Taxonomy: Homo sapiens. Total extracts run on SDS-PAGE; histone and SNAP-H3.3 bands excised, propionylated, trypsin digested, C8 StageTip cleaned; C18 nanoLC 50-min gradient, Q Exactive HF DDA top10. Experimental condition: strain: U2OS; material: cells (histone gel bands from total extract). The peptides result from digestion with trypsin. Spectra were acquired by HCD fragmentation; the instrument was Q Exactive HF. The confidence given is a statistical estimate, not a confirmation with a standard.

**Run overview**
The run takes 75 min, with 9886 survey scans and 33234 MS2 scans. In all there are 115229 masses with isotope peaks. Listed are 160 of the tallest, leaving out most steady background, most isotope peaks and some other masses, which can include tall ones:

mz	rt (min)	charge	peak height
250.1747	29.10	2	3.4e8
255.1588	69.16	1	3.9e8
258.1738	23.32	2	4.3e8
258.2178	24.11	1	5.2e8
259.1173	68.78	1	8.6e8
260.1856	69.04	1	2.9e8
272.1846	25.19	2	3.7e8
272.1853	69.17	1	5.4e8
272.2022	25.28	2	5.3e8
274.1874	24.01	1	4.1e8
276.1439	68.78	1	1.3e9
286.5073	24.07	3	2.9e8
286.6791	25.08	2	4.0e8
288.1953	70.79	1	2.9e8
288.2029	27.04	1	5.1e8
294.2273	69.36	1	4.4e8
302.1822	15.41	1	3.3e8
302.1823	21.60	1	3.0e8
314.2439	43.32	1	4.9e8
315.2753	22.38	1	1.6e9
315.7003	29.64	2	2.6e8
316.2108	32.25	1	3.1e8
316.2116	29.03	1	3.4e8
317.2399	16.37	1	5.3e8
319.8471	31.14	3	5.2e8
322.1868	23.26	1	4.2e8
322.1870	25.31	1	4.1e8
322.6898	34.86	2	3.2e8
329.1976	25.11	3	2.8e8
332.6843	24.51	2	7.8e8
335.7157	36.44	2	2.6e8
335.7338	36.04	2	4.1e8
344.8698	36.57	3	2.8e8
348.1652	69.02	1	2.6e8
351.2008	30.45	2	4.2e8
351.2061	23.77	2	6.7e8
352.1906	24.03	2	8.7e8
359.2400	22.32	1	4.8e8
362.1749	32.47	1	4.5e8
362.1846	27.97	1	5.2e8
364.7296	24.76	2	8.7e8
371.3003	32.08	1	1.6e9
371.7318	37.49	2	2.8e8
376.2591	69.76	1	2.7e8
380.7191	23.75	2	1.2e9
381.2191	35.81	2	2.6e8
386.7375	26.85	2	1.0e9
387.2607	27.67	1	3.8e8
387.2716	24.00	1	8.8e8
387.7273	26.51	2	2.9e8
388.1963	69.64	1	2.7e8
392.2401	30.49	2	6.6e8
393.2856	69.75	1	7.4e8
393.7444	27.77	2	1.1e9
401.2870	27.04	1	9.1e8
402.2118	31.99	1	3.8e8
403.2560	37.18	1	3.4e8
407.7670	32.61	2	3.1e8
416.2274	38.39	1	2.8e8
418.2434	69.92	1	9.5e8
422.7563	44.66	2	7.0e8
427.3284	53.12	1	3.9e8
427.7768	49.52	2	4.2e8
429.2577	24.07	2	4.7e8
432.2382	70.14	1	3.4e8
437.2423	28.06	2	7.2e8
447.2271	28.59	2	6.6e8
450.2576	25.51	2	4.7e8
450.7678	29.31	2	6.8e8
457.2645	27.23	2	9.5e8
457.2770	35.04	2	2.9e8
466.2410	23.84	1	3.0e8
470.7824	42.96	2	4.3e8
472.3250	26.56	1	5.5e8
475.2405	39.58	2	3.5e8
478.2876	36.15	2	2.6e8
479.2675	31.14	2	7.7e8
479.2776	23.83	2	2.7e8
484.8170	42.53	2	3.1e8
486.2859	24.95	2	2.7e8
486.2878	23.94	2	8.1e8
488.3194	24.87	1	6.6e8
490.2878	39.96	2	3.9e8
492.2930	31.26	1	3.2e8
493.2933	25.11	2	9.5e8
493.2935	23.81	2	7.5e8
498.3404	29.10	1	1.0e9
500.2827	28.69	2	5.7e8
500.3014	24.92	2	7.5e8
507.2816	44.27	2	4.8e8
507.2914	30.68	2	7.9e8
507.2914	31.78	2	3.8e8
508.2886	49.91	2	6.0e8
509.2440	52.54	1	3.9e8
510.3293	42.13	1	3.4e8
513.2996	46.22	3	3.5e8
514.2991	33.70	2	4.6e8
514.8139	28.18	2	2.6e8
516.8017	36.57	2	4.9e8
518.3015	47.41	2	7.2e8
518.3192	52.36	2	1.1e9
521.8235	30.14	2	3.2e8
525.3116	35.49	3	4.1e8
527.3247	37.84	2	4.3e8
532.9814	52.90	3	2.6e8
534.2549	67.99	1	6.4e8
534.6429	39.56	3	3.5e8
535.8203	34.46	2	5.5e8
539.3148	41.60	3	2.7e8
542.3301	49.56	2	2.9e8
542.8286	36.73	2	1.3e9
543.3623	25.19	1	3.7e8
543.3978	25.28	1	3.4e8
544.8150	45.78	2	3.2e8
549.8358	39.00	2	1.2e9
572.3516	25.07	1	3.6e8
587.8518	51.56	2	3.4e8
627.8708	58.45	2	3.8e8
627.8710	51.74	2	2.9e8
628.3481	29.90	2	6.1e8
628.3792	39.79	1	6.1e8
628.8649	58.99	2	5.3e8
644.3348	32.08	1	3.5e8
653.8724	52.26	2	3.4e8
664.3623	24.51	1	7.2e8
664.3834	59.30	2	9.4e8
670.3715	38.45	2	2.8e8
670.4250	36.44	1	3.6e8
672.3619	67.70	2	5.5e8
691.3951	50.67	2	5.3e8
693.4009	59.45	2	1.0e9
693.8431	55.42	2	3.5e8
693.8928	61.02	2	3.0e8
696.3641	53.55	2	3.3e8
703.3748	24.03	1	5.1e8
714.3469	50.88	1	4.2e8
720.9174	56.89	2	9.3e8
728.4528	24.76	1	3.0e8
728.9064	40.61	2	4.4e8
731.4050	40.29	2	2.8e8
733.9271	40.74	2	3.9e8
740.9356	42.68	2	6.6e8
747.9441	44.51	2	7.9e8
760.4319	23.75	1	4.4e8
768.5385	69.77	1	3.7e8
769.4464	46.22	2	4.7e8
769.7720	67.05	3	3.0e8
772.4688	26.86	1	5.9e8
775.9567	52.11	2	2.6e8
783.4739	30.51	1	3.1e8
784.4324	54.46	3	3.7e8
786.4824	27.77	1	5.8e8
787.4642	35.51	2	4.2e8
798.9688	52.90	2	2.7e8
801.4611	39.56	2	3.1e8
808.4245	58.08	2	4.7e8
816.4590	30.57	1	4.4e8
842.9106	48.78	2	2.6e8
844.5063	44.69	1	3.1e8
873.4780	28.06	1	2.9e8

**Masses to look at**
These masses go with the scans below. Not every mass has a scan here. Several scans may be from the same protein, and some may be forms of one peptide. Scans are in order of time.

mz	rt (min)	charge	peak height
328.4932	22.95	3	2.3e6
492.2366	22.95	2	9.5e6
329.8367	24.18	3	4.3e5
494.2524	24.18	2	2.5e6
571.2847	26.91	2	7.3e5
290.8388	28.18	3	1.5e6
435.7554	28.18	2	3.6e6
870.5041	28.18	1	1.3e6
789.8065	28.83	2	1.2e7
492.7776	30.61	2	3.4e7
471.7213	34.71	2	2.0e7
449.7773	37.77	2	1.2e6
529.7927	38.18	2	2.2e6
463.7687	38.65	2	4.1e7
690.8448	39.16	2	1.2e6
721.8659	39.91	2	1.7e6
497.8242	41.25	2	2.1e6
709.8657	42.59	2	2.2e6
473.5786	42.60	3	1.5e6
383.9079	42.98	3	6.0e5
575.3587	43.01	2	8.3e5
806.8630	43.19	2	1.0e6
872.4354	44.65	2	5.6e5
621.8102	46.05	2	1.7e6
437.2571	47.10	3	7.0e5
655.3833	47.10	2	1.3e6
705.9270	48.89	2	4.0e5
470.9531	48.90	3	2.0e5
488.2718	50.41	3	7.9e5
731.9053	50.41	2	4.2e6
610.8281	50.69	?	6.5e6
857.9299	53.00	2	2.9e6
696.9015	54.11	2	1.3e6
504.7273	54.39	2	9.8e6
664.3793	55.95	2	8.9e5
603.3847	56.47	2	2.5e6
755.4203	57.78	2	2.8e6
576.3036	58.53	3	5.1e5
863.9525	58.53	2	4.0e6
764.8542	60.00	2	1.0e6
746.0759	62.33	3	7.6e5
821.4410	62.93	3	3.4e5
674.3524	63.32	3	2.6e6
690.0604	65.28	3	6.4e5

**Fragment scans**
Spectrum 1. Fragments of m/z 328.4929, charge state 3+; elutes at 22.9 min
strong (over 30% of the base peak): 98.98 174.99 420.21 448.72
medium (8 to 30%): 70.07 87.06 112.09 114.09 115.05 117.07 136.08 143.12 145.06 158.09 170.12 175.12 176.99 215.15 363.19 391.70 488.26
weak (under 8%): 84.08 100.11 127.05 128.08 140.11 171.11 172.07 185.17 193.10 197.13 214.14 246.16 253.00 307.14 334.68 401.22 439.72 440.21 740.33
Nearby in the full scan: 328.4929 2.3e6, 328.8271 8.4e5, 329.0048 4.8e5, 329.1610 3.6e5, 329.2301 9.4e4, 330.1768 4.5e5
Best candidate: SGGGGYSSRR
Probability correct: 99%
Protein: Serine/arginine-rich splicing factor 6 (SRSF6, Q13247)
Fragment matches: y1 at 175.12, y5^2+ at 334.68, y6^2+ at 363.19, y7^2+ at 391.70, y8^2+ at 420.21, y9^2+ at 448.72, b2 at 145.06, y1-NH3 at 158.09, y3-NH3 at 401.22, y4-NH3 at 488.26, y9-H2O^2+ at 439.72, b2-H2O at 127.05, a2 at 117.07, int. GG-CO at 87.06, int. GG at 115.05, int. GGG at 172.07, imm(R-NH3) at 112.09, imm(Y) at 136.08, y9-H2O^2+ isotope at 440.21

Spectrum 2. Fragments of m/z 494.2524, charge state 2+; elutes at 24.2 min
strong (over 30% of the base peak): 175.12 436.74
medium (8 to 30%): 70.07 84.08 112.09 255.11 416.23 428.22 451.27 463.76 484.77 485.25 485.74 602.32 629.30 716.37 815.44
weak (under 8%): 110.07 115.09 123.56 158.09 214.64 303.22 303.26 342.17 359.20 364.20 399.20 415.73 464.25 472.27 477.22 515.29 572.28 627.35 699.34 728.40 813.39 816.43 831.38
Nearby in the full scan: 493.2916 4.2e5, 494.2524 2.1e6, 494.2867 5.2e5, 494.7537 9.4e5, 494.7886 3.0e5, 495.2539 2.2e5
Best candidate: DRNSVGPSR
Probability correct: 99%
Protein: DnaJ homolog subfamily B member 4 (DNAJB4, Q9UDY4)
Fragment matches: y1 at 175.12, y3 at 359.20, y4 at 416.23, y5 at 515.29, y6 at 602.32, y7 at 716.37, y8^2+ at 436.74, b5 at 572.28, b6 at 629.30, b8 at 813.39, y1-NH3 at 158.09, y3-NH3 at 342.17, y4-NH3 at 399.20, y7-NH3 at 699.34, y8-NH3^2+ at 428.22, b2-NH3 at 255.11, precursor-H2O^2+ at 485.25, precursor-NH3^2+ at 485.74, imm(P) at 70.07, imm(R-NH3) at 112.09

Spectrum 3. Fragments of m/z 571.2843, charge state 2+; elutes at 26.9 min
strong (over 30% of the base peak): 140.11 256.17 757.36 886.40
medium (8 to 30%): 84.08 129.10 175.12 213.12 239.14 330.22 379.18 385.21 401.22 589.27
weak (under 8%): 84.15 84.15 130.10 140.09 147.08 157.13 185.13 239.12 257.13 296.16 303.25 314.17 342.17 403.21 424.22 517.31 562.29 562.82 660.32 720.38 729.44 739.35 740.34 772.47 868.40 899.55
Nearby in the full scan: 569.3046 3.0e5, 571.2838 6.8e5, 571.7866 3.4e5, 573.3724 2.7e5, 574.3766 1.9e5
Best candidate: AK[Propionyl]EPAGENGGR
Probability correct: 90%
Protein: NADPH--cytochrome P450 reductase (POR, P16435)
Fragment matches: y1 at 175.12, y4 at 403.21, y6 at 589.27, y7 at 660.32, y8 at 757.36, y8^2+ at 379.18, y9 at 886.40, b2 at 256.17, b3 at 385.21, y8-NH3 at 740.34, y9-H2O at 868.40, b2-NH3 at 239.14, int. K[Propionyl]E-H2O at 296.16, int. K[Propionyl]E at 314.17

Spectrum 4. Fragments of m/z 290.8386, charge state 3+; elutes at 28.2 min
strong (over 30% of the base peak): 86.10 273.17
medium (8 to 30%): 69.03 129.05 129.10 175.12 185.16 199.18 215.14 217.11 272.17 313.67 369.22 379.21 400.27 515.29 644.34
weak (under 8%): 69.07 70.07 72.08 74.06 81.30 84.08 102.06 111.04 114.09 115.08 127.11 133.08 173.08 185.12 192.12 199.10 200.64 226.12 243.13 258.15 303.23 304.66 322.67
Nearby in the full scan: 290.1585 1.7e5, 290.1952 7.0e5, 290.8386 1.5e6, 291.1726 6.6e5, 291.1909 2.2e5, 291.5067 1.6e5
Best candidate: LIEDKPR
Probability correct: 99%
Protein: Serine/arginine-rich splicing factor 6 (SRSF6, Q13247)
Fragment matches: y1 at 175.12, y2 at 272.17, y3 at 400.27, y3^2+ at 200.64, y4 at 515.29, y4^2+ at 258.15, y5 at 644.34, y5^2+ at 322.67, y6^2+ at 379.21, y3-NH3^2+ at 192.12, y5-H2O^2+ at 313.67, a2 at 199.18, int. IE-CO at 215.14, int. IE at 243.13, imm(P) at 70.07, imm(K-NH3) at 84.08, imm(L/I) at 86.10, imm(E) at 102.06

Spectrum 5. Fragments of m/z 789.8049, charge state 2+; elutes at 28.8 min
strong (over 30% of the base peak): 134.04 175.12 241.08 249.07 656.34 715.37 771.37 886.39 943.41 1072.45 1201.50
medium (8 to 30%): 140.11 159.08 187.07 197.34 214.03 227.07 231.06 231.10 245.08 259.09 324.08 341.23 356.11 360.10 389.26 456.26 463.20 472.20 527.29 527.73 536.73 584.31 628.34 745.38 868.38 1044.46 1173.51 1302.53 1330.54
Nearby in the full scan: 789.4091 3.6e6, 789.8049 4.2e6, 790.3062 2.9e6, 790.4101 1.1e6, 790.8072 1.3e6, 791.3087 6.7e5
Best candidate: K[Propionyl]RDAEDDGEEEDD
Probability correct: 70%
Lower-ranked matches: [Propionyl]-KRDAEDDGEEEDD - 15%
Protein: Acidic leucine-rich nuclear phosphoprotein 32 family member E (ANP32E, Q9BTT0)
Fragment matches under the best match: y1 at 134.04, y2 at 249.07, b2 at 341.23, b3 at 456.26, b4 at 527.29, b5 at 656.34, b6 at 771.37, b7 at 886.39, b8 at 943.41, b8^2+ at 472.20, b9 at 1072.45, b9^2+ at 536.73, b10 at 1201.50, b11 at 1330.54, y2-H2O at 231.06, y3-H2O at 360.10, b7-H2O at 868.38, b8-H2O^2+ at 463.20, b9-H2O^2+ at 527.73, a5 at 628.34, a9 at 1044.46, a10 at 1173.51, int. DA-CO at 159.08, int. DA at 187.07, int. ED-H2O at 227.07, int. EE-CO at 231.10, int. EE-H2O at 241.08, int. ED at 245.08, int. EE at 259.09

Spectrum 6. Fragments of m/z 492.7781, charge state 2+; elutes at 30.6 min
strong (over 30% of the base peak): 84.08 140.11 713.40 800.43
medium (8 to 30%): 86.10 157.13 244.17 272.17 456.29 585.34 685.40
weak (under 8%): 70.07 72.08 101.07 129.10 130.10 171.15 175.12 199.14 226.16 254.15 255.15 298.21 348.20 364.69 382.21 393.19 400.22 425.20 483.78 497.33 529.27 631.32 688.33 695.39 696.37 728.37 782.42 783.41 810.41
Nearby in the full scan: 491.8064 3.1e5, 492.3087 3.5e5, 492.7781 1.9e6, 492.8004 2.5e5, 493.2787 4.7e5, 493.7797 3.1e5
Best candidate: K[Propionyl]SQEK[Propionyl]PR
Probability correct: 75%
Lower-ranked matches: [Propionyl]-KSQEK[Propionyl]PR - 15%
Protein: Aspartate--tRNA ligase, cytoplasmic (DARS1, P14868)
Fragment matches under the best match: y1 at 175.12, y2 at 272.17, y3 at 456.29, y4 at 585.34, y6 at 800.43, b3 at 400.22, b4 at 529.27, y2-NH3 at 255.15, y5-NH3 at 696.37, y5-H2O^2+ at 348.20, y6-H2O at 782.42, y6-NH3 at 783.41, b2-H2O at 254.15, b3-H2O at 382.21, a1 at 157.13, a2 at 244.17, precursor-H2O^2+ at 483.78, imm(P) at 70.07, imm(Q) at 101.07

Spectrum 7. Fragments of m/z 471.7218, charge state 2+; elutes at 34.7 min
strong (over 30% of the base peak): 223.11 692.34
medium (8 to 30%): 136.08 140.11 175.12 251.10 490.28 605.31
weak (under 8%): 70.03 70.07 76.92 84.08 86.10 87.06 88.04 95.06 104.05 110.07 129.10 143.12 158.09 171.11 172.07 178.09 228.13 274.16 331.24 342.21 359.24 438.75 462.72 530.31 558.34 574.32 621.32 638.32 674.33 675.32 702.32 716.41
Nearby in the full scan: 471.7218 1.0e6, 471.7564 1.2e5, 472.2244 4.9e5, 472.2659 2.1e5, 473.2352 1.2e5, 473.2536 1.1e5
Best candidate: SYSDMK[Propionyl]R
Probability correct: 90%
Protein: Serine/arginine-rich splicing factor 6 (SRSF6, Q13247) (or a close relative)
Fragment matches: y1 at 175.12, y2 at 359.24, y3 at 490.28, y4 at 605.31, y5 at 692.34, b2 at 251.10, y1-NH3 at 158.09, y2-NH3 at 342.21, y5-H2O at 674.33, y5-NH3 at 675.32, a2 at 223.11, precursor-H2O^2+ at 462.72, imm(D) at 88.04, imm(M) at 104.05, imm(Y) at 136.08

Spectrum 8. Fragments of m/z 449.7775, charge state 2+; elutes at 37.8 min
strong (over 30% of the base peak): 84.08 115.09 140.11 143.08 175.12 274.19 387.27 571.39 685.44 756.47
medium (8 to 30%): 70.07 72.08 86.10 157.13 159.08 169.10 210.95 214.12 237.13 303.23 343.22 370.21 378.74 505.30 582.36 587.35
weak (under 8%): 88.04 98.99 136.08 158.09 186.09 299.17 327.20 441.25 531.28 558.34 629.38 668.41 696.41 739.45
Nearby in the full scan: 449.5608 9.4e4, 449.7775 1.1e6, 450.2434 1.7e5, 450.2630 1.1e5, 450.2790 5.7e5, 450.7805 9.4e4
Best candidate: AAANK[Propionyl]LVR
Probability correct: 90%
Protein: Myosin-10 (MYH10, P35580)
Fragment matches: y1 at 175.12, y2 at 274.19, y3 at 387.27, y4 at 571.39, y5 at 685.44, y5^2+ at 343.22, y6 at 756.47, y6^2+ at 378.74, b2 at 143.08, b3 at 214.12, y1-NH3 at 158.09, y5-NH3 at 668.41, y6-NH3 at 739.45, a2 at 115.09, int. AN at 186.09, int. NK[Propionyl] at 299.17, int. ANK[Propionyl] at 370.21, imm(V) at 72.08, imm(L/I) at 86.10

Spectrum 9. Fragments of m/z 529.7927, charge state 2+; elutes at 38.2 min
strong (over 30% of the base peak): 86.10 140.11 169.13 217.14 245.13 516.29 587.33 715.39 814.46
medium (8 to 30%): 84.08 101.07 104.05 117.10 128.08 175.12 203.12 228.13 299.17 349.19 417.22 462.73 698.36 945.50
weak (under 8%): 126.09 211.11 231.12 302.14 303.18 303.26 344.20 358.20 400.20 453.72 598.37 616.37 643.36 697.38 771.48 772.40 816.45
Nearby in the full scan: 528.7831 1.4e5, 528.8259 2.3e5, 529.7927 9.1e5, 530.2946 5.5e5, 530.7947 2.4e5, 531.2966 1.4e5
Best candidate: LMVQAVNQR
Probability correct: 99%
Protein: Palladin (PALLD, Q8WX93)
Fragment matches: y1 at 175.12, y2 at 303.18, y3 at 417.22, y4 at 516.29, y5 at 587.33, y6 at 715.39, y6^2+ at 358.20, y7 at 814.46, y8 at 945.50, b2 at 245.13, b3 at 344.20, y3-NH3 at 400.20, y6-NH3 at 698.36, a2 at 217.14, int. MV-CO at 203.12, int. VQ at 228.13, int. MV at 231.12, int. VQA at 299.17, imm(L/I) at 86.10, imm(Q) at 101.07, imm(M) at 104.05

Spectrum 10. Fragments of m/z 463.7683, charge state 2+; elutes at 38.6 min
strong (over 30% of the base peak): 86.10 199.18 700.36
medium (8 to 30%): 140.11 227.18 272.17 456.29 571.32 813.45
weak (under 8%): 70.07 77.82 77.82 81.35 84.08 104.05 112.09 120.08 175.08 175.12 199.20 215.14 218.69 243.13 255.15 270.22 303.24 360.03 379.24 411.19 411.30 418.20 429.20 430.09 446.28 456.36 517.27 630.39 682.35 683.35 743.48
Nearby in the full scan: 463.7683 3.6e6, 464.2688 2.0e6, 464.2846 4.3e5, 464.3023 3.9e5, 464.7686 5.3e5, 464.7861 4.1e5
Relative to scan 4, this peptide measures about 56.03 Da heavier. The peaks in common include that scan's y1 and y2. Shifted by that mass: that scan's y3 to 456.29, y4 to 571.32, y5 to 700.36.
Best candidate: LIEDK[Propionyl]PR
Probability correct: 90%
Protein: Serine/arginine-rich splicing factor 6 (SRSF6, Q13247)
Fragment matches: y1 at 175.12, y2 at 272.17, y3 at 456.29, y4 at 571.32, y5 at 700.36, y6 at 813.45, b2 at 227.18, y2-NH3 at 255.15, y5-H2O at 682.35, a2 at 199.18, int. IE-CO at 215.14, int. IE at 243.13, int. EDK[Propionyl]-H2O at 411.19, int. EDK[Propionyl] at 429.20, imm(P) at 70.07, imm(L/I) at 86.10, imm(R-NH3) at 112.09

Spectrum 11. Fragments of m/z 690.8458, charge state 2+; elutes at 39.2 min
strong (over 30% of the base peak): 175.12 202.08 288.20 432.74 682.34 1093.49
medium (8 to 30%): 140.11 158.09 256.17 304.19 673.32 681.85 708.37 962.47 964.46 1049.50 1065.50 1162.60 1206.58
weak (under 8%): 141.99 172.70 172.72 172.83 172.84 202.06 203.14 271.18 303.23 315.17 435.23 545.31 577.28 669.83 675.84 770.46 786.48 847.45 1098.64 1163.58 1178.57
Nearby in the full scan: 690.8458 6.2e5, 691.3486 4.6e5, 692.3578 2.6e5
Best candidate: SNLSDRYQELR
Probability correct: 99%
Protein: Vacuolar protein sorting-associated protein 37C (VPS37C, A5D8V6)
Fragment matches: y1 at 175.12, y2 at 288.20, y4 at 545.31, y5 at 708.37, y6^2+ at 432.74, b2 at 202.08, b3 at 315.17, b6 at 673.32, b8 at 964.46, b9 at 1093.49, b10 at 1206.58, y1-NH3 at 158.09, y2-NH3 at 271.18, y6-NH3 at 847.45, y7-NH3 at 962.47, y8-NH3 at 1049.50, y9-NH3 at 1162.60, a9 at 1065.50, precursor-H2O^2+ at 681.85, precursor-NH3^2+ at 682.34, int. RYQE at 577.28

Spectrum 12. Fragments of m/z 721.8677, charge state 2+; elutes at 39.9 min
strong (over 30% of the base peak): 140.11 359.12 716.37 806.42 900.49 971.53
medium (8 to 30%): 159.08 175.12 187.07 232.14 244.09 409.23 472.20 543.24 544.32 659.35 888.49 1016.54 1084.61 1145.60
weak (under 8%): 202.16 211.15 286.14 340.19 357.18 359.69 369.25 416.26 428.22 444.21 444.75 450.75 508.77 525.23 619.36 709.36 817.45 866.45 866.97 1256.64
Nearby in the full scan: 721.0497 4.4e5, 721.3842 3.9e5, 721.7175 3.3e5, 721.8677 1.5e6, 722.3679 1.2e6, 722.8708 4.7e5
Best candidate: DAGDLAK[Propionyl]GDQK[Propionyl]GR
Probability correct: 90%
Protein: Exosome RNA helicase MTR4 (MTREX, P42285)
Fragment matches: y1 at 175.12, y2 at 232.14, y3 at 416.26, y4 at 544.32, y5 at 659.35, y6 at 716.37, y7 at 900.49, y7^2+ at 450.75, y8 at 971.53, y9 at 1084.61, b2 at 187.07, b3 at 244.09, b4 at 359.12, b5 at 472.20, b6 at 543.24, b6-H2O at 525.23, b7-H2O at 709.36, a2 at 159.08, a5 at 444.21, int. GDL at 286.14, int. K[Propionyl]GD at 357.18, int. LAK[Propionyl] at 369.25, int. DQK[Propionyl] at 428.22

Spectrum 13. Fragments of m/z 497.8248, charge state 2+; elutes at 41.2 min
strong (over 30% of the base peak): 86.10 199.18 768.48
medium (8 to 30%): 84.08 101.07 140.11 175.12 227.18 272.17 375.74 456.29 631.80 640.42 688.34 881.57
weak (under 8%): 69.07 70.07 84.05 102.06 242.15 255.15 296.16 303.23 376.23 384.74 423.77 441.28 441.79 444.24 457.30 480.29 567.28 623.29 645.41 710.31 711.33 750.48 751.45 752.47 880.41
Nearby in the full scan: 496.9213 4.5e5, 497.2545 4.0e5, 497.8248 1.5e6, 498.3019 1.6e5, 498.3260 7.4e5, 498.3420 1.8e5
Best candidate: ILQK[Propionyl]K[Propionyl]PR
Probability correct: 90%
Protein: Palladin (PALLD, Q8WX93) (or a close relative)
Fragment matches: y1 at 175.12, y2 at 272.17, y3 at 456.29, y4 at 640.42, y5 at 768.48, y5^2+ at 384.74, y6^2+ at 441.28, b2 at 227.18, y2-NH3 at 255.15, y5-NH3 at 751.45, y5-NH3^2+ at 376.23, a2 at 199.18, int. LQ at 242.15, imm(P) at 70.07, imm(Q-NH3) at 84.05, imm(L/I) at 86.10, imm(Q) at 101.07

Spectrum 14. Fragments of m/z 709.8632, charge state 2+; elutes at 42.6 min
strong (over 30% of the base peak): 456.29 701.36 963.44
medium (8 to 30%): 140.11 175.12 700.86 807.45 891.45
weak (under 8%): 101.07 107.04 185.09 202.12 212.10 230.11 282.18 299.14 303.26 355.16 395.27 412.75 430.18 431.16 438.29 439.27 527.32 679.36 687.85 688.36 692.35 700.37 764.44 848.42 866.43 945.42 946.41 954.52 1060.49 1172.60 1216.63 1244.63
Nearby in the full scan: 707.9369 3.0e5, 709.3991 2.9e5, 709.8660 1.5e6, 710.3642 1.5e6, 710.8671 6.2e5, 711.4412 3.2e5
Best candidate: QTSMFPRDPK[Propionyl]R
Probability correct: 90%
Protein: Aspartate--tRNA ligase, cytoplasmic (DARS1, P14868)
Fragment matches: y1 at 175.12, y3 at 456.29, y6^2+ at 412.75, b2 at 230.11, b7 at 848.42, b8 at 963.44, b9 at 1060.49, b10 at 1244.63, y3-H2O at 438.29, y3-NH3 at 439.27, y6-NH3 at 807.45, y7-NH3 at 954.52, y9-NH3 at 1172.60, b2-H2O at 212.10, b3-H2O at 299.14, b4-H2O at 430.18, b4-NH3 at 431.16, b8-H2O at 945.42, b8-NH3 at 946.41, a1 at 101.07, a2 at 202.12, a10 at 1216.63, precursor-H2O^2+ at 700.86, precursor-NH3^2+ at 701.36, int. PK[Propionyl] at 282.18

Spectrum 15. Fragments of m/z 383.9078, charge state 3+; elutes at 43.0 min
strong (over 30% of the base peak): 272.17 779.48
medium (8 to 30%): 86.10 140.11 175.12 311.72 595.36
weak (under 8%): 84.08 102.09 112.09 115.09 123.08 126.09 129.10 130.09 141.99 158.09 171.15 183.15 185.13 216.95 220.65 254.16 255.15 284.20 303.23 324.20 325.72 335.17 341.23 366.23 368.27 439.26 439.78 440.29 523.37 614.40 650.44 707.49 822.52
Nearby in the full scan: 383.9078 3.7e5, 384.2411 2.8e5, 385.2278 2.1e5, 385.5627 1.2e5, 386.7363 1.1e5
Best candidate: VK[Propionyl]RPLLDPR
Probability correct: 85%
Protein: NudC domain-containing protein 1 (NUDCD1, Q96RS6)
Fragment matches: y1 at 175.12, y2 at 272.17, b2 at 284.20, b3^2+ at 220.65, b5 at 650.44, b5^2+ at 325.72, b7^2+ at 439.78, y1-NH3 at 158.09, y2-H2O at 254.16, y2-NH3 at 255.15, y5-H2O at 595.36, int. K[Propionyl]R at 341.23, int. PLLD at 439.26, imm(L/I) at 86.10, imm(R-NH3) at 112.09

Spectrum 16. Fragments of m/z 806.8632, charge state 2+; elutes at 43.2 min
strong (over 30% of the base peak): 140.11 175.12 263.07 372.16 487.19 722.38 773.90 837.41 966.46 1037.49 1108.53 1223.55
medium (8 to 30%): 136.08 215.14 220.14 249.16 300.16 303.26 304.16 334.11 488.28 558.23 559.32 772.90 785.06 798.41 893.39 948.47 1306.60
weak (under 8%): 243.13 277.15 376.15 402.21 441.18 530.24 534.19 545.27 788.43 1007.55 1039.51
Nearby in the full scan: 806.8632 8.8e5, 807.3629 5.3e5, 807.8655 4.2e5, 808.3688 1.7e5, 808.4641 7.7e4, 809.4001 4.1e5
Best candidate: EIM[Oxidation]DAAEDYAK[Propionyl]ER
Probability correct: 90%
Protein: Aspartate--tRNA ligase, cytoplasmic (DARS1, P14868)
Fragment matches: y1 at 175.12, y2 at 304.16, y3 at 488.28, y4 at 559.32, y5 at 722.38, y6 at 837.41, y7 at 966.46, y8 at 1037.49, y9 at 1108.53, y10 at 1223.55, b2 at 243.13, b3-H2O at 372.16, b4-H2O at 487.19, b5-H2O at 558.23, a2 at 215.14, int. M[Oxidation]D at 263.07, int. M[Oxidation]DA at 334.11, int. IM[Oxidation]D at 376.15, imm(Y) at 136.08

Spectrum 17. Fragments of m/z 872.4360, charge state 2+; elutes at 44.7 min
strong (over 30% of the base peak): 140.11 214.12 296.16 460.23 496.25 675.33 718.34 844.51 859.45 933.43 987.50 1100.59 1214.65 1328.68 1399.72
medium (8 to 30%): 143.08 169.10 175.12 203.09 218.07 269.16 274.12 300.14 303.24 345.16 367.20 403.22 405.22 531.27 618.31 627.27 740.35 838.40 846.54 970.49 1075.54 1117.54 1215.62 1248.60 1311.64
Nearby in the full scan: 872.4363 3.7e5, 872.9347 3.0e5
Best candidate: AAAMANNLQK[Propionyl]GSAGPMR
Probability correct: 90%
Protein: RNA-binding protein 39 (RBM39, Q14498)
Fragment matches: y1 at 175.12, y3 at 403.22, y4 at 460.23, y5 at 531.27, y6 at 618.31, y7 at 675.33, y8 at 859.45, y9 at 987.50, y10 at 1100.59, y11 at 1214.65, y12 at 1328.68, y13 at 1399.72, b2 at 143.08, b3 at 214.12, b4 at 345.16, y9-NH3 at 970.49, y12-NH3 at 1311.64, b7-NH3 at 627.27, b8-NH3 at 740.35, int. AM at 203.09, int. AAM at 274.12

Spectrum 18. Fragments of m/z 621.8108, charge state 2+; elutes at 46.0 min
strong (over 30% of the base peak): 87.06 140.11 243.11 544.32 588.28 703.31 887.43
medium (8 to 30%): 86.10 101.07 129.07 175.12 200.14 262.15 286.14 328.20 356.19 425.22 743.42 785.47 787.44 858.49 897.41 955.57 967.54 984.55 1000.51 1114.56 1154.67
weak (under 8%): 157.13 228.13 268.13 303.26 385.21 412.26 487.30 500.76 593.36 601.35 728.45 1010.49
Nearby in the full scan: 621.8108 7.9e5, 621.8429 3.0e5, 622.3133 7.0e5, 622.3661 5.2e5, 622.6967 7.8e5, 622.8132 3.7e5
Best candidate: GANLK[Propionyl]DYYSR
Probability correct: 90%
Protein: ATP-dependent RNA helicase A (DHX9, Q08211)
Fragment matches: y1 at 175.12, y2 at 262.15, y3 at 425.22, y4 at 588.28, y5 at 703.31, y6 at 887.43, y7 at 1000.51, y7^2+ at 500.76, y8 at 1114.56, b2 at 129.07, b3 at 243.11, b4 at 356.19, a2 at 101.07, a4 at 328.20, int. NL-CO at 200.14, int. NL at 228.13, int. NLK[Propionyl] at 412.26, imm(L/I) at 86.10, imm(N) at 87.06

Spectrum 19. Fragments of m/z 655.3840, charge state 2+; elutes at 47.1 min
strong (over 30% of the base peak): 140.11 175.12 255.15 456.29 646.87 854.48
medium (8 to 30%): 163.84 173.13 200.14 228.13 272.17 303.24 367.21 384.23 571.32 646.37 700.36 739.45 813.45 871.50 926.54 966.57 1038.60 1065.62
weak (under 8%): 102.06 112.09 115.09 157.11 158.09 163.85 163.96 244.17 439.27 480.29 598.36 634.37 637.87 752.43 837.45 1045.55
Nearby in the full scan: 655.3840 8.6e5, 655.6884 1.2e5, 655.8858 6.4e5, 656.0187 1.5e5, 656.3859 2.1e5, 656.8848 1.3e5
Relative to scan 10, this peptide measures about 383.23 Da heavier. Shared peaks include that scan's y1, y2, y3, y4, y5 and y6.
Best candidate: NIRLIEDK[Propionyl]PR
Probability correct: 90%
Protein: Serine/arginine-rich splicing factor 6 (SRSF6, Q13247)
Fragment matches: y1 at 175.12, y2 at 272.17, y3 at 456.29, y4 at 571.32, y5 at 700.36, y6 at 813.45, y7 at 926.54, y9^2+ at 598.36, b2 at 228.13, b3 at 384.23, b6 at 739.45, b7 at 854.48, b8 at 1038.60, y1-H2O at 157.11, y1-NH3 at 158.09, y2-NH3 at 255.15, y3-NH3 at 439.27, b3-NH3 at 367.21, b4-NH3 at 480.29, b7-NH3 at 837.45, a2 at 200.14, precursor-H2O^2+ at 646.37, precursor-NH3^2+ at 646.87, imm(E) at 102.06, imm(R-NH3) at 112.09

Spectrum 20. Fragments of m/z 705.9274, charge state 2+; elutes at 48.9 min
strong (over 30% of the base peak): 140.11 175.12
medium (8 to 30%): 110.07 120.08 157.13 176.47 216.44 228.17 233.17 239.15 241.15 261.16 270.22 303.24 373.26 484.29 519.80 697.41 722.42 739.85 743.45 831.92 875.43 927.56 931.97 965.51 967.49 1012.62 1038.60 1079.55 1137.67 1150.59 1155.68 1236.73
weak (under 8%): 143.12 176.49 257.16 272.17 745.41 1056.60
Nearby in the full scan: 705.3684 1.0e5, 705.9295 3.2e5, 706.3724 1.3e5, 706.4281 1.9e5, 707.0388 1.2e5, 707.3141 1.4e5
Best candidate: VRVEK[Propionyl]LQEVVR
Probability correct: 90%
Protein: Vacuolar protein sorting-associated protein 37C (VPS37C, A5D8V6)
Fragment matches: y1 at 175.12, y3 at 373.26, y6 at 743.45, y7 at 927.56, y8 at 1056.60, y9 at 1155.68, b4 at 484.29, b8 at 1038.60, b8^2+ at 519.80, b9 at 1137.67, b10 at 1236.73, y2-NH3 at 257.16, b2-NH3 at 239.15, precursor-NH3^2+ at 697.41

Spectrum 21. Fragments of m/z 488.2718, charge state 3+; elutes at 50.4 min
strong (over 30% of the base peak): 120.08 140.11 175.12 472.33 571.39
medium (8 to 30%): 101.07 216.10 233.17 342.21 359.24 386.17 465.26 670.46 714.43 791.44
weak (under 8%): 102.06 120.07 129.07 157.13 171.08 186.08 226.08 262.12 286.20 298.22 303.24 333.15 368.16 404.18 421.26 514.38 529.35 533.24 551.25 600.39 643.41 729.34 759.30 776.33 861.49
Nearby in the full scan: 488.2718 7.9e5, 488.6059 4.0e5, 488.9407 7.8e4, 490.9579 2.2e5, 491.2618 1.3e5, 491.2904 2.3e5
Best candidate: TNSTFNQVVLK[Propionyl]R
Probability correct: 90%
Protein: Large ribosomal subunit protein eL18 (RPL18, Q07020)
Fragment matches: y1 at 175.12, y2 at 359.24, y3 at 472.33, y4 at 571.39, y4^2+ at 286.20, y5 at 670.46, b2 at 216.10, b4 at 404.18, b5 at 551.25, y2-NH3 at 342.21, b4-H2O at 386.17, b5-H2O at 533.24, b7-NH3 at 776.33, int. LK[Propionyl] at 298.22, imm(Q) at 101.07, imm(F) at 120.08

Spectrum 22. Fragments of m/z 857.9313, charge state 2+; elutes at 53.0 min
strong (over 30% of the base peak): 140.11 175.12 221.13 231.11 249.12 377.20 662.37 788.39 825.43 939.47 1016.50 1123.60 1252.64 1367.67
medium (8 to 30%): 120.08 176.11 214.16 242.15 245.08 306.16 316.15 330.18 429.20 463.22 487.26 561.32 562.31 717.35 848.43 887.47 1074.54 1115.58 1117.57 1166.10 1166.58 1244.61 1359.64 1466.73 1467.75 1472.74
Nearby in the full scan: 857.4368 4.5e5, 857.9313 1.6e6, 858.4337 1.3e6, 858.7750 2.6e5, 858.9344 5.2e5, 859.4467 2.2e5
Best candidate: FTVDEK[Propionyl]NYTK[Propionyl]AMR
Probability correct: 90%
Protein: Acireductone dioxygenase (ADI1, Q9BV57)
Fragment matches: y1 at 175.12, y2 at 306.16, y3 at 377.20, y4 at 561.32, y5 at 662.37, y6 at 825.43, y7 at 939.47, y8 at 1123.60, y9 at 1252.64, y10 at 1367.67, y11 at 1466.73, b2 at 249.12, b4 at 463.22, b2-H2O at 231.11, b3-H2O at 330.18, a2 at 221.13, int. DE at 245.08, int. TVD at 316.15, int. DEK[Propionyl] at 429.20, imm(F) at 120.08

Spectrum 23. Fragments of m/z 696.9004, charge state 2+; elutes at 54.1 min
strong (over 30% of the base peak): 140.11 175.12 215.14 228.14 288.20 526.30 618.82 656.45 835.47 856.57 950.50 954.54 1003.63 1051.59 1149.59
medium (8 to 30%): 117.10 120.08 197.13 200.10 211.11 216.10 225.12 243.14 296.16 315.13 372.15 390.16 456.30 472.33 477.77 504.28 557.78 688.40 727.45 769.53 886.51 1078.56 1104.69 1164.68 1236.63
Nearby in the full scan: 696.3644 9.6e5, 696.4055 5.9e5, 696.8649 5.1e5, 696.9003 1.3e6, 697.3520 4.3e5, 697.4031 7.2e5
Best candidate: SSNTFSIK[Propionyl]K[Propionyl]IR
Probability correct: 90%
Protein: Probable ATP-dependent RNA helicase DDX49 (DDX49, Q9Y6V7)
Fragment matches: y1 at 175.12, y2 at 288.20, y3 at 472.33, y4 at 656.45, y5 at 769.53, y6 at 856.57, y7 at 1003.63, y8 at 1104.69, b4 at 390.16, b4-H2O at 372.15, imm(F) at 120.08

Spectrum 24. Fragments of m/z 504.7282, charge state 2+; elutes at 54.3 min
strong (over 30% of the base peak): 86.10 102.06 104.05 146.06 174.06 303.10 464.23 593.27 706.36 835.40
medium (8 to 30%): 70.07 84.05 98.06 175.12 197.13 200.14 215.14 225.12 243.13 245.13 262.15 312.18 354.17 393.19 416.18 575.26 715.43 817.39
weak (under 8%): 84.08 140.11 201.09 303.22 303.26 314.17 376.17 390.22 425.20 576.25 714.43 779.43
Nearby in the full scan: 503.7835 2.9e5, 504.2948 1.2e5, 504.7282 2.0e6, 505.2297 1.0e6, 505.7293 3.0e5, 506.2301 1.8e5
Best candidate: [Acetyl]-MELEAMSR
Probability correct: 99%
Protein: Dolichyl-diphosphooligosaccharide--protein glycosyltransferase subunit TMEM258 (TMEM258, P61165)
Fragment matches: y1 at 175.12, y2 at 262.15, y3 at 393.19, y4 at 464.23, y5 at 593.27, y6 at 706.36, y7 at 835.40, b1 at 174.06, b2 at 303.10, b3 at 416.18, y2-NH3 at 245.13, y3-NH3 at 376.17, y5-H2O at 575.26, y5-NH3 at 576.25, y7-H2O at 817.39, a1 at 146.06, int. EA at 201.09, int. EL-CO at 215.14, int. EL-H2O at 225.12, int. EL at 243.13, int. LEA at 314.17, imm(E-H2O) at 84.05, imm(L/I) at 86.10, imm(E) at 102.06, imm(M) at 104.05

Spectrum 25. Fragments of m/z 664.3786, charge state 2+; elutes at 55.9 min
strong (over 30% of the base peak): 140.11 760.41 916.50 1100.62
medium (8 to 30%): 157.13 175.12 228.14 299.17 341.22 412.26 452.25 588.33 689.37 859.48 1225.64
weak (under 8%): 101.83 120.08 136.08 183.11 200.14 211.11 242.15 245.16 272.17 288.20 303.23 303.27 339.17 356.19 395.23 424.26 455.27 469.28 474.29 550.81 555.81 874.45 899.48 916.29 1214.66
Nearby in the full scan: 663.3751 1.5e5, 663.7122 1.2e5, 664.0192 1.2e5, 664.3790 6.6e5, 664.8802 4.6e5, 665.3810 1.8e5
Best candidate: INK[Propionyl]GVATNWLR
Probability correct: 90%
Protein: NADPH--cytochrome P450 reductase (POR, P16435)
Fragment matches: y1 at 175.12, y2 at 288.20, y3 at 474.29, y4 at 588.33, y5 at 689.37, y6 at 760.41, y7 at 859.48, y8 at 916.50, y9 at 1100.62, y9^2+ at 550.81, y10 at 1214.66, b2 at 228.14, b3 at 412.26, b4 at 469.28, y8-NH3 at 899.48, b2-NH3 at 211.11, b3-NH3 at 395.23, b4-NH3 at 452.25, a2 at 200.14, int. K[Propionyl]G at 242.15, int. NK[Propionyl] at 299.17, int. K[Propionyl]GV at 341.22, int. NK[Propionyl]G at 356.19

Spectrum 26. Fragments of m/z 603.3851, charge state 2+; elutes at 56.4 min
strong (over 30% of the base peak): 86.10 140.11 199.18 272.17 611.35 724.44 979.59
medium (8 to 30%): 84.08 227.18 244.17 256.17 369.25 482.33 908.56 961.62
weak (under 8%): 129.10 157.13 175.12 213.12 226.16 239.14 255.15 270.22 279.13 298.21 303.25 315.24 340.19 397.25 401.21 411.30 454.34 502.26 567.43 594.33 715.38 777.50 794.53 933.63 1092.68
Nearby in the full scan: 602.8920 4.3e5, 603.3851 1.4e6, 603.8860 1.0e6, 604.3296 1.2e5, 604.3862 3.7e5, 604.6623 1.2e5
Best candidate: ILAK[Propionyl]LPIEPR
Probability correct: 90%
Protein: ATP-dependent RNA helicase A (DHX9, Q08211)
Fragment matches: y1 at 175.12, y2 at 272.17, y3 at 401.21, y5 at 611.35, y6 at 724.44, y7 at 908.56, y8 at 979.59, y9 at 1092.68, b2 at 227.18, b3 at 298.21, b4 at 482.33, y2-NH3 at 255.15, y5-NH3 at 594.33, a2 at 199.18, a3 at 270.22, a4 at 454.34, int. AK[Propionyl] at 256.17, int. PIE at 340.19, int. LAK[Propionyl] at 369.25, imm(L/I) at 86.10

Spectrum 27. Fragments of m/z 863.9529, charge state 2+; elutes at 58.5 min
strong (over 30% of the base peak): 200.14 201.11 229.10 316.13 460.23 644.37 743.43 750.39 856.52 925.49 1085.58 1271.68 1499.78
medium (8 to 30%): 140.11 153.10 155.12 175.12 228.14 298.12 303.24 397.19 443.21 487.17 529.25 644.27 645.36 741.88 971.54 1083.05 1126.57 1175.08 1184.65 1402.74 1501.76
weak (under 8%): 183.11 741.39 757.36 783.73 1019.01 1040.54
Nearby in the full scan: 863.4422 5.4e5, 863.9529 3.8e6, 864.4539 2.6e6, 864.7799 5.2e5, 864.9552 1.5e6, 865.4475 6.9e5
Best candidate: NIPMSVNDIVK[Propionyl]PGMR
Probability correct: 90%
Protein: DnaJ homolog subfamily B member 4 (DNAJB4, Q9UDY4)
Fragment matches: y1 at 175.12, y4 at 460.23, y6 at 743.43, y7 at 856.52, y8 at 971.54, y9 at 1085.58, y10 at 1184.65, y11 at 1271.68, y12 at 1402.74, y13 at 1499.78, y13^2+ at 750.39, b2 at 228.14, y4-NH3 at 443.21, y13-H2O^2+ at 741.39, y13-NH3^2+ at 741.88, a2 at 200.14, int. PM-CO at 201.11, int. PM at 229.10, int. PMS-H2O at 298.12, int. PMS at 316.13, int. PMSVN at 529.25, int. PMSVND at 644.27

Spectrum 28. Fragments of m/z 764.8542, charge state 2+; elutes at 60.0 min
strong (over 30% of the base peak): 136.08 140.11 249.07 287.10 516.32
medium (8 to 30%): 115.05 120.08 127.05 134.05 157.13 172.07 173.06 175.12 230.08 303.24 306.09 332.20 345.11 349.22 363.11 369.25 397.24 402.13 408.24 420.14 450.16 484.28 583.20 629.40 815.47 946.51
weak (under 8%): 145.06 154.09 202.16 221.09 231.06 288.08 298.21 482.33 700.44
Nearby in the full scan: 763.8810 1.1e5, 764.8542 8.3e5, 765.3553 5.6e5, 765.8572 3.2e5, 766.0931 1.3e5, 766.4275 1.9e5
Best candidate: FK[Propionyl]K[Propionyl]LADMYGGGDD
Probability correct: 90%
Protein: Cadherin-2 (CDH2, P19022)
Fragment matches: y1 at 134.05, y2 at 249.07, y3 at 306.09, y4 at 363.11, y5 at 420.14, y6 at 583.20, b2 at 332.20, b3 at 516.32, b4 at 629.40, b5 at 700.44, b6 at 815.47, b6^2+ at 408.24, b7 at 946.51, y2-H2O at 231.06, y3-H2O at 288.08, y4-H2O at 345.11, y5-H2O at 402.13, int. GG at 115.05, int. GD-CO at 145.06, int. GGG at 172.07, int. GD at 173.06, int. YG at 221.09, int. GGD at 230.08, int. GGGD at 287.10, int. K[Propionyl]L at 298.21, int. K[Propionyl]K[Propionyl] at 369.25, int. K[Propionyl]K[Propionyl]L at 482.33, int. K[Propionyl]LAD at 484.28, imm(F) at 120.08, imm(Y) at 136.08

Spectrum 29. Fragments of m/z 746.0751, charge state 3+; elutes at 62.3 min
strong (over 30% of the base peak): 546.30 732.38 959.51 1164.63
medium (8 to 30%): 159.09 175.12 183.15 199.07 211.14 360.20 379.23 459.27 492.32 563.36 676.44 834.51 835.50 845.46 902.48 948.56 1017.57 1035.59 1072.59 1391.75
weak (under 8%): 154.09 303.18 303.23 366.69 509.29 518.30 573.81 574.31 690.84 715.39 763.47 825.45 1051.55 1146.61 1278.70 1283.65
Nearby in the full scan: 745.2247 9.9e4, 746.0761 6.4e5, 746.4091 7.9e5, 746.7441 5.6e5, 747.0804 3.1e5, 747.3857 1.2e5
Best candidate: IPPAIK[Propionyl]SANSELGGIWSVGQR
Probability correct: 85%
Protein: COP9 signalosome complex subunit 8 (COPS8, Q99627)
Fragment matches: y1 at 175.12, y2 at 303.18, y3 at 360.20, y4 at 459.27, y5 at 546.30, y6 at 732.38, y6^2+ at 366.69, y7 at 845.46, y8 at 902.48, y9 at 959.51, y10 at 1072.59, b2 at 211.14, b4 at 379.23, b5 at 492.32, b6 at 676.44, b7 at 763.47, b8 at 834.51, b9 at 948.56, b10 at 1035.59, b10^2+ at 518.30, b11 at 1164.63, b14 at 1391.75, b10-H2O at 1017.57, b10-H2O^2+ at 509.29, b11-H2O at 1146.61, b11-H2O^2+ at 573.81, b11-NH3^2+ at 574.31, a2 at 183.15, int. PPAIK[Propionyl] at 563.36, imm(W) at 159.09

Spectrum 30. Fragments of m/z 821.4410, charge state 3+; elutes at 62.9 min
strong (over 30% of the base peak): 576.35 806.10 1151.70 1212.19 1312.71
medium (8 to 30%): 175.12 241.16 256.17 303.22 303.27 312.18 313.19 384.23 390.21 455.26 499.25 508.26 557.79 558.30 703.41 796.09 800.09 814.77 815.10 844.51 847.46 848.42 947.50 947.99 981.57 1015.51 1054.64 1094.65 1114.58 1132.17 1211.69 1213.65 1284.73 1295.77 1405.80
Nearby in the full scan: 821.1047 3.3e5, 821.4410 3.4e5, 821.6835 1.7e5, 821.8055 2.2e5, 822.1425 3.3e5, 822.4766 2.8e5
Best candidate: ALQAALAESGGSPDVLQMLK[Propionyl]IHR with an M+1 precursor
Probability correct: 40%
Protein: Tumor necrosis factor receptor type 1-associated DEATH domain protein (TRADD, Q15628), if the peptide is right
Fragment matches: y1 at 175.12, y2 at 312.18, y7 at 981.57, y8 at 1094.65, y11 at 1405.80, y11^2+ at 703.41, y15^2+ at 847.46, y17^2+ at 947.50, b3 at 313.19, b4 at 384.23, b5 at 455.26, precursor-H2O^3+ at 815.10, int. AAL at 256.17

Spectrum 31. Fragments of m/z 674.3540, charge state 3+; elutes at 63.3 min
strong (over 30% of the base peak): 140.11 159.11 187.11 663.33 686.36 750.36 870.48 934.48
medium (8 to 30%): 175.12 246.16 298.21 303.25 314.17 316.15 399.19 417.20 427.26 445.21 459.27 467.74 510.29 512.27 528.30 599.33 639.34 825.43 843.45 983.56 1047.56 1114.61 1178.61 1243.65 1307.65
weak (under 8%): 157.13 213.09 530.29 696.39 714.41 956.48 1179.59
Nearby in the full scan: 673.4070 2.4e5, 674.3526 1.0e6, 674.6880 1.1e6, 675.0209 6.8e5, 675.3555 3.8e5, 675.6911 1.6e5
Best candidate: SVETLK[Propionyl]EMIK[Propionyl]SGM[Oxidation]NVAR
Probability correct: 90%
Protein: Pyruvate kinase PKM (PKM, P14618)
Fragment matches: y1 at 175.12, y2 at 246.16, y4 at 459.27, y6 at 663.33, y7 at 750.36, y8 at 934.48, y8^2+ at 467.74, y9 at 1047.56, y10 at 1178.61, y11 at 1307.65, b2 at 187.11, b3 at 316.15, b4 at 417.20, b6 at 714.41, b7 at 843.45, y6-CH4SO at 599.33, y7-CH4SO at 686.36, y8-CH4SO at 870.48, y9-CH4SO at 983.56, y10-CH4SO at 1114.61, y11-CH4SO at 1243.65, b4-H2O at 399.19, b5-H2O at 512.27, b6-H2O at 696.39, b7-H2O at 825.43, b8-H2O at 956.48, a2 at 159.11, int. LK[Propionyl] at 298.21, int. K[Propionyl]E at 314.17, int. LK[Propionyl]E at 427.26, int. K[Propionyl]EM at 445.21, int. ETLK[Propionyl] at 528.30

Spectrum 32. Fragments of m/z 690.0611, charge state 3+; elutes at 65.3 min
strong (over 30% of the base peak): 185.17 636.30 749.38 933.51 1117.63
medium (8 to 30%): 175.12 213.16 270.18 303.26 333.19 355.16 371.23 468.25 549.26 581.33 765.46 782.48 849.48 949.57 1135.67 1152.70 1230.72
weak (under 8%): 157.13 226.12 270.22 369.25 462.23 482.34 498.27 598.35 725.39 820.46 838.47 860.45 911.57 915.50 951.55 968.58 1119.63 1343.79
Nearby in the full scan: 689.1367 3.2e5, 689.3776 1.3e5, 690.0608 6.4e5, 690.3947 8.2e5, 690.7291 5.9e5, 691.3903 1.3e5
Best candidate: LVGTPGAELLK[Propionyl]K[Propionyl]ISSESAR
Probability correct: 90%
Protein: Mitogen-activated protein kinase 14 (MAPK14, Q16539)
Fragment matches: y1 at 175.12, y3 at 333.19, y4 at 462.23, y5 at 549.26, y6 at 636.30, y7 at 749.38, y8 at 933.51, y9 at 1117.63, y10 at 1230.72, y11 at 1343.79, y15^2+ at 849.48, b2 at 213.16, b3 at 270.18, b4 at 371.23, b8 at 725.39, b9 at 838.47, b10 at 951.55, b11 at 1135.67, y8-H2O at 915.50, b9-H2O at 820.46, a2 at 185.17, int. PGA at 226.12, int. PGAE at 355.16, int. K[Propionyl]K[Propionyl] at 369.25, int. PGAEL at 468.25, int. LK[Propionyl]K[Propionyl] at 482.34, int. PGAELL at 581.33

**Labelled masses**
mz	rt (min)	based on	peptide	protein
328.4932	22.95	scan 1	SGGGGYSSRR	SRSF6
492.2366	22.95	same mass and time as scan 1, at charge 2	SGGGGYSSRR	SRSF6
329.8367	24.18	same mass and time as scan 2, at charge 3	DRNSVGPSR	DNAJB4
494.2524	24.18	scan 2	DRNSVGPSR	DNAJB4
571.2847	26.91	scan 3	AK[Propionyl]EPAGENGGR	POR
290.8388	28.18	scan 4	LIEDKPR	SRSF6
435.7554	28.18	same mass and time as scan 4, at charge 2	LIEDKPR	SRSF6
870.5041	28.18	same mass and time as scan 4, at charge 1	LIEDKPR	SRSF6
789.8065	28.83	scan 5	K[Propionyl]RDAEDDGEEEDD (site uncertain)	ANP32E
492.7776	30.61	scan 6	K[Propionyl]SQEK[Propionyl]PR (site uncertain)	DARS1
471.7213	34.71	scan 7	SYSDMK[Propionyl]R	SRSF6 (or a close relative)
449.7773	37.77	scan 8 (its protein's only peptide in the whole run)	AAANK[Propionyl]LVR	MYH10 (rests on one peptide)
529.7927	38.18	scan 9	LMVQAVNQR	PALLD
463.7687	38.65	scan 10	LIEDK[Propionyl]PR	SRSF6
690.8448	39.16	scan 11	SNLSDRYQELR	VPS37C
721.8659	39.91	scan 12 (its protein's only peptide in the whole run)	DAGDLAK[Propionyl]GDQK[Propionyl]GR	MTREX (rests on one peptide)
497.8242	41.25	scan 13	ILQK[Propionyl]K[Propionyl]PR	PALLD (or a close relative)
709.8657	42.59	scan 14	QTSMFPRDPK[Propionyl]R	DARS1
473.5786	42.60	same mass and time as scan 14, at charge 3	QTSMFPRDPK[Propionyl]R	DARS1
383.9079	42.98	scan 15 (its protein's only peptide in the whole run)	VK[Propionyl]RPLLDPR	NUDCD1 (rests on one peptide)
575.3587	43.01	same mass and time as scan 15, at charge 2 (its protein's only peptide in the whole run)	VK[Propionyl]RPLLDPR	NUDCD1 (rests on one peptide)
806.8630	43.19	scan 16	EIM[Oxidation]DAAEDYAK[Propionyl]ER	DARS1
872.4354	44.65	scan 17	AAAMANNLQK[Propionyl]GSAGPMR	RBM39
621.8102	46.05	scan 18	GANLK[Propionyl]DYYSR	DHX9
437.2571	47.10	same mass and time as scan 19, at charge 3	NIRLIEDK[Propionyl]PR	SRSF6
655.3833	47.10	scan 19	NIRLIEDK[Propionyl]PR	SRSF6
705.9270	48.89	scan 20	VRVEK[Propionyl]LQEVVR	VPS37C
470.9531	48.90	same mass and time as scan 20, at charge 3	VRVEK[Propionyl]LQEVVR	VPS37C
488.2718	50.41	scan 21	TNSTFNQVVLK[Propionyl]R	RPL18
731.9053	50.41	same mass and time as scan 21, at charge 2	TNSTFNQVVLK[Propionyl]R	RPL18
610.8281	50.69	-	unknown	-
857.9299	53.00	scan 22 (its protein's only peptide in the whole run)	FTVDEK[Propionyl]NYTK[Propionyl]AMR	ADI1 (rests on one peptide)
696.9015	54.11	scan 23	SSNTFSIK[Propionyl]K[Propionyl]IR	DDX49
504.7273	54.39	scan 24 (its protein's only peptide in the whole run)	[Acetyl]-MELEAMSR	TMEM258 (rests on one peptide)
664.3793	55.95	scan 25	INK[Propionyl]GVATNWLR	POR
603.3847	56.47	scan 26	ILAK[Propionyl]LPIEPR	DHX9
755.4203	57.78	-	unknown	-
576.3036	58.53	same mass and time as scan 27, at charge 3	NIPMSVNDIVK[Propionyl]PGMR	DNAJB4
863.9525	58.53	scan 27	NIPMSVNDIVK[Propionyl]PGMR	DNAJB4
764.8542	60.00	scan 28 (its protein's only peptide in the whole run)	FK[Propionyl]K[Propionyl]LADMYGGGDD	CDH2 (rests on one peptide)
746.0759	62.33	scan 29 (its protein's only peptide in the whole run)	IPPAIK[Propionyl]SANSELGGIWSVGQR	COPS8 (rests on one peptide)
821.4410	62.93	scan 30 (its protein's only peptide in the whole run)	ALQAALAESGGSPDVLQMLK[Propionyl]IHR with an M+1 precursor (only a guess)	TRADD, if the peptide is right (rests on one peptide)
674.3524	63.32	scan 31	SVETLK[Propionyl]EMIK[Propionyl]SGM[Oxidation]NVAR	PKM
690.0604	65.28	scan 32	LVGTPGAELLK[Propionyl]K[Propionyl]ISSESAR	MAPK14

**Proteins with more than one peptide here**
- Scans 1, 4, 7, 10 and 19: 4 peptides of Serine/arginine-rich splicing factor 6 (SRSF6, Q13247). These scans cover residues 86-95, 155-161 and 175-184 of its 344 residues. 1 of the peptides could also come from a close relative.
- Scans 2 and 27: 2 peptides of DnaJ homolog subfamily B member 4 (DNAJB4, Q9UDY4). These scans cover residues 145-153 and 276-290 of its 337 residues.
- Scans 3 and 25: 2 peptides of NADPH--cytochrome P450 reductase (POR, P16435). These scans cover residues 485-506 of its 677 residues.
- Scans 6, 14 and 16: 3 peptides of Aspartate--tRNA ligase, cytoplasmic (DARS1, P14868). These scans cover residues 9-28 and 488-498 of its 501 residues.
- Scans 9 and 13: 2 peptides of Palladin (PALLD, Q8WX93). These scans cover residues 489-495 and 1090-1098 of its 1383 residues. 1 of the peptides could also come from a close relative.
- Scans 11 and 20: 2 peptides of Vacuolar protein sorting-associated protein 37C (VPS37C, A5D8V6). These scans cover residues 65-75 and 148-158 of its 355 residues.
- Scans 18 and 26: 2 peptides of ATP-dependent RNA helicase A (DHX9, Q08211). These scans cover residues 142-151 and 854-863 of its 1270 residues.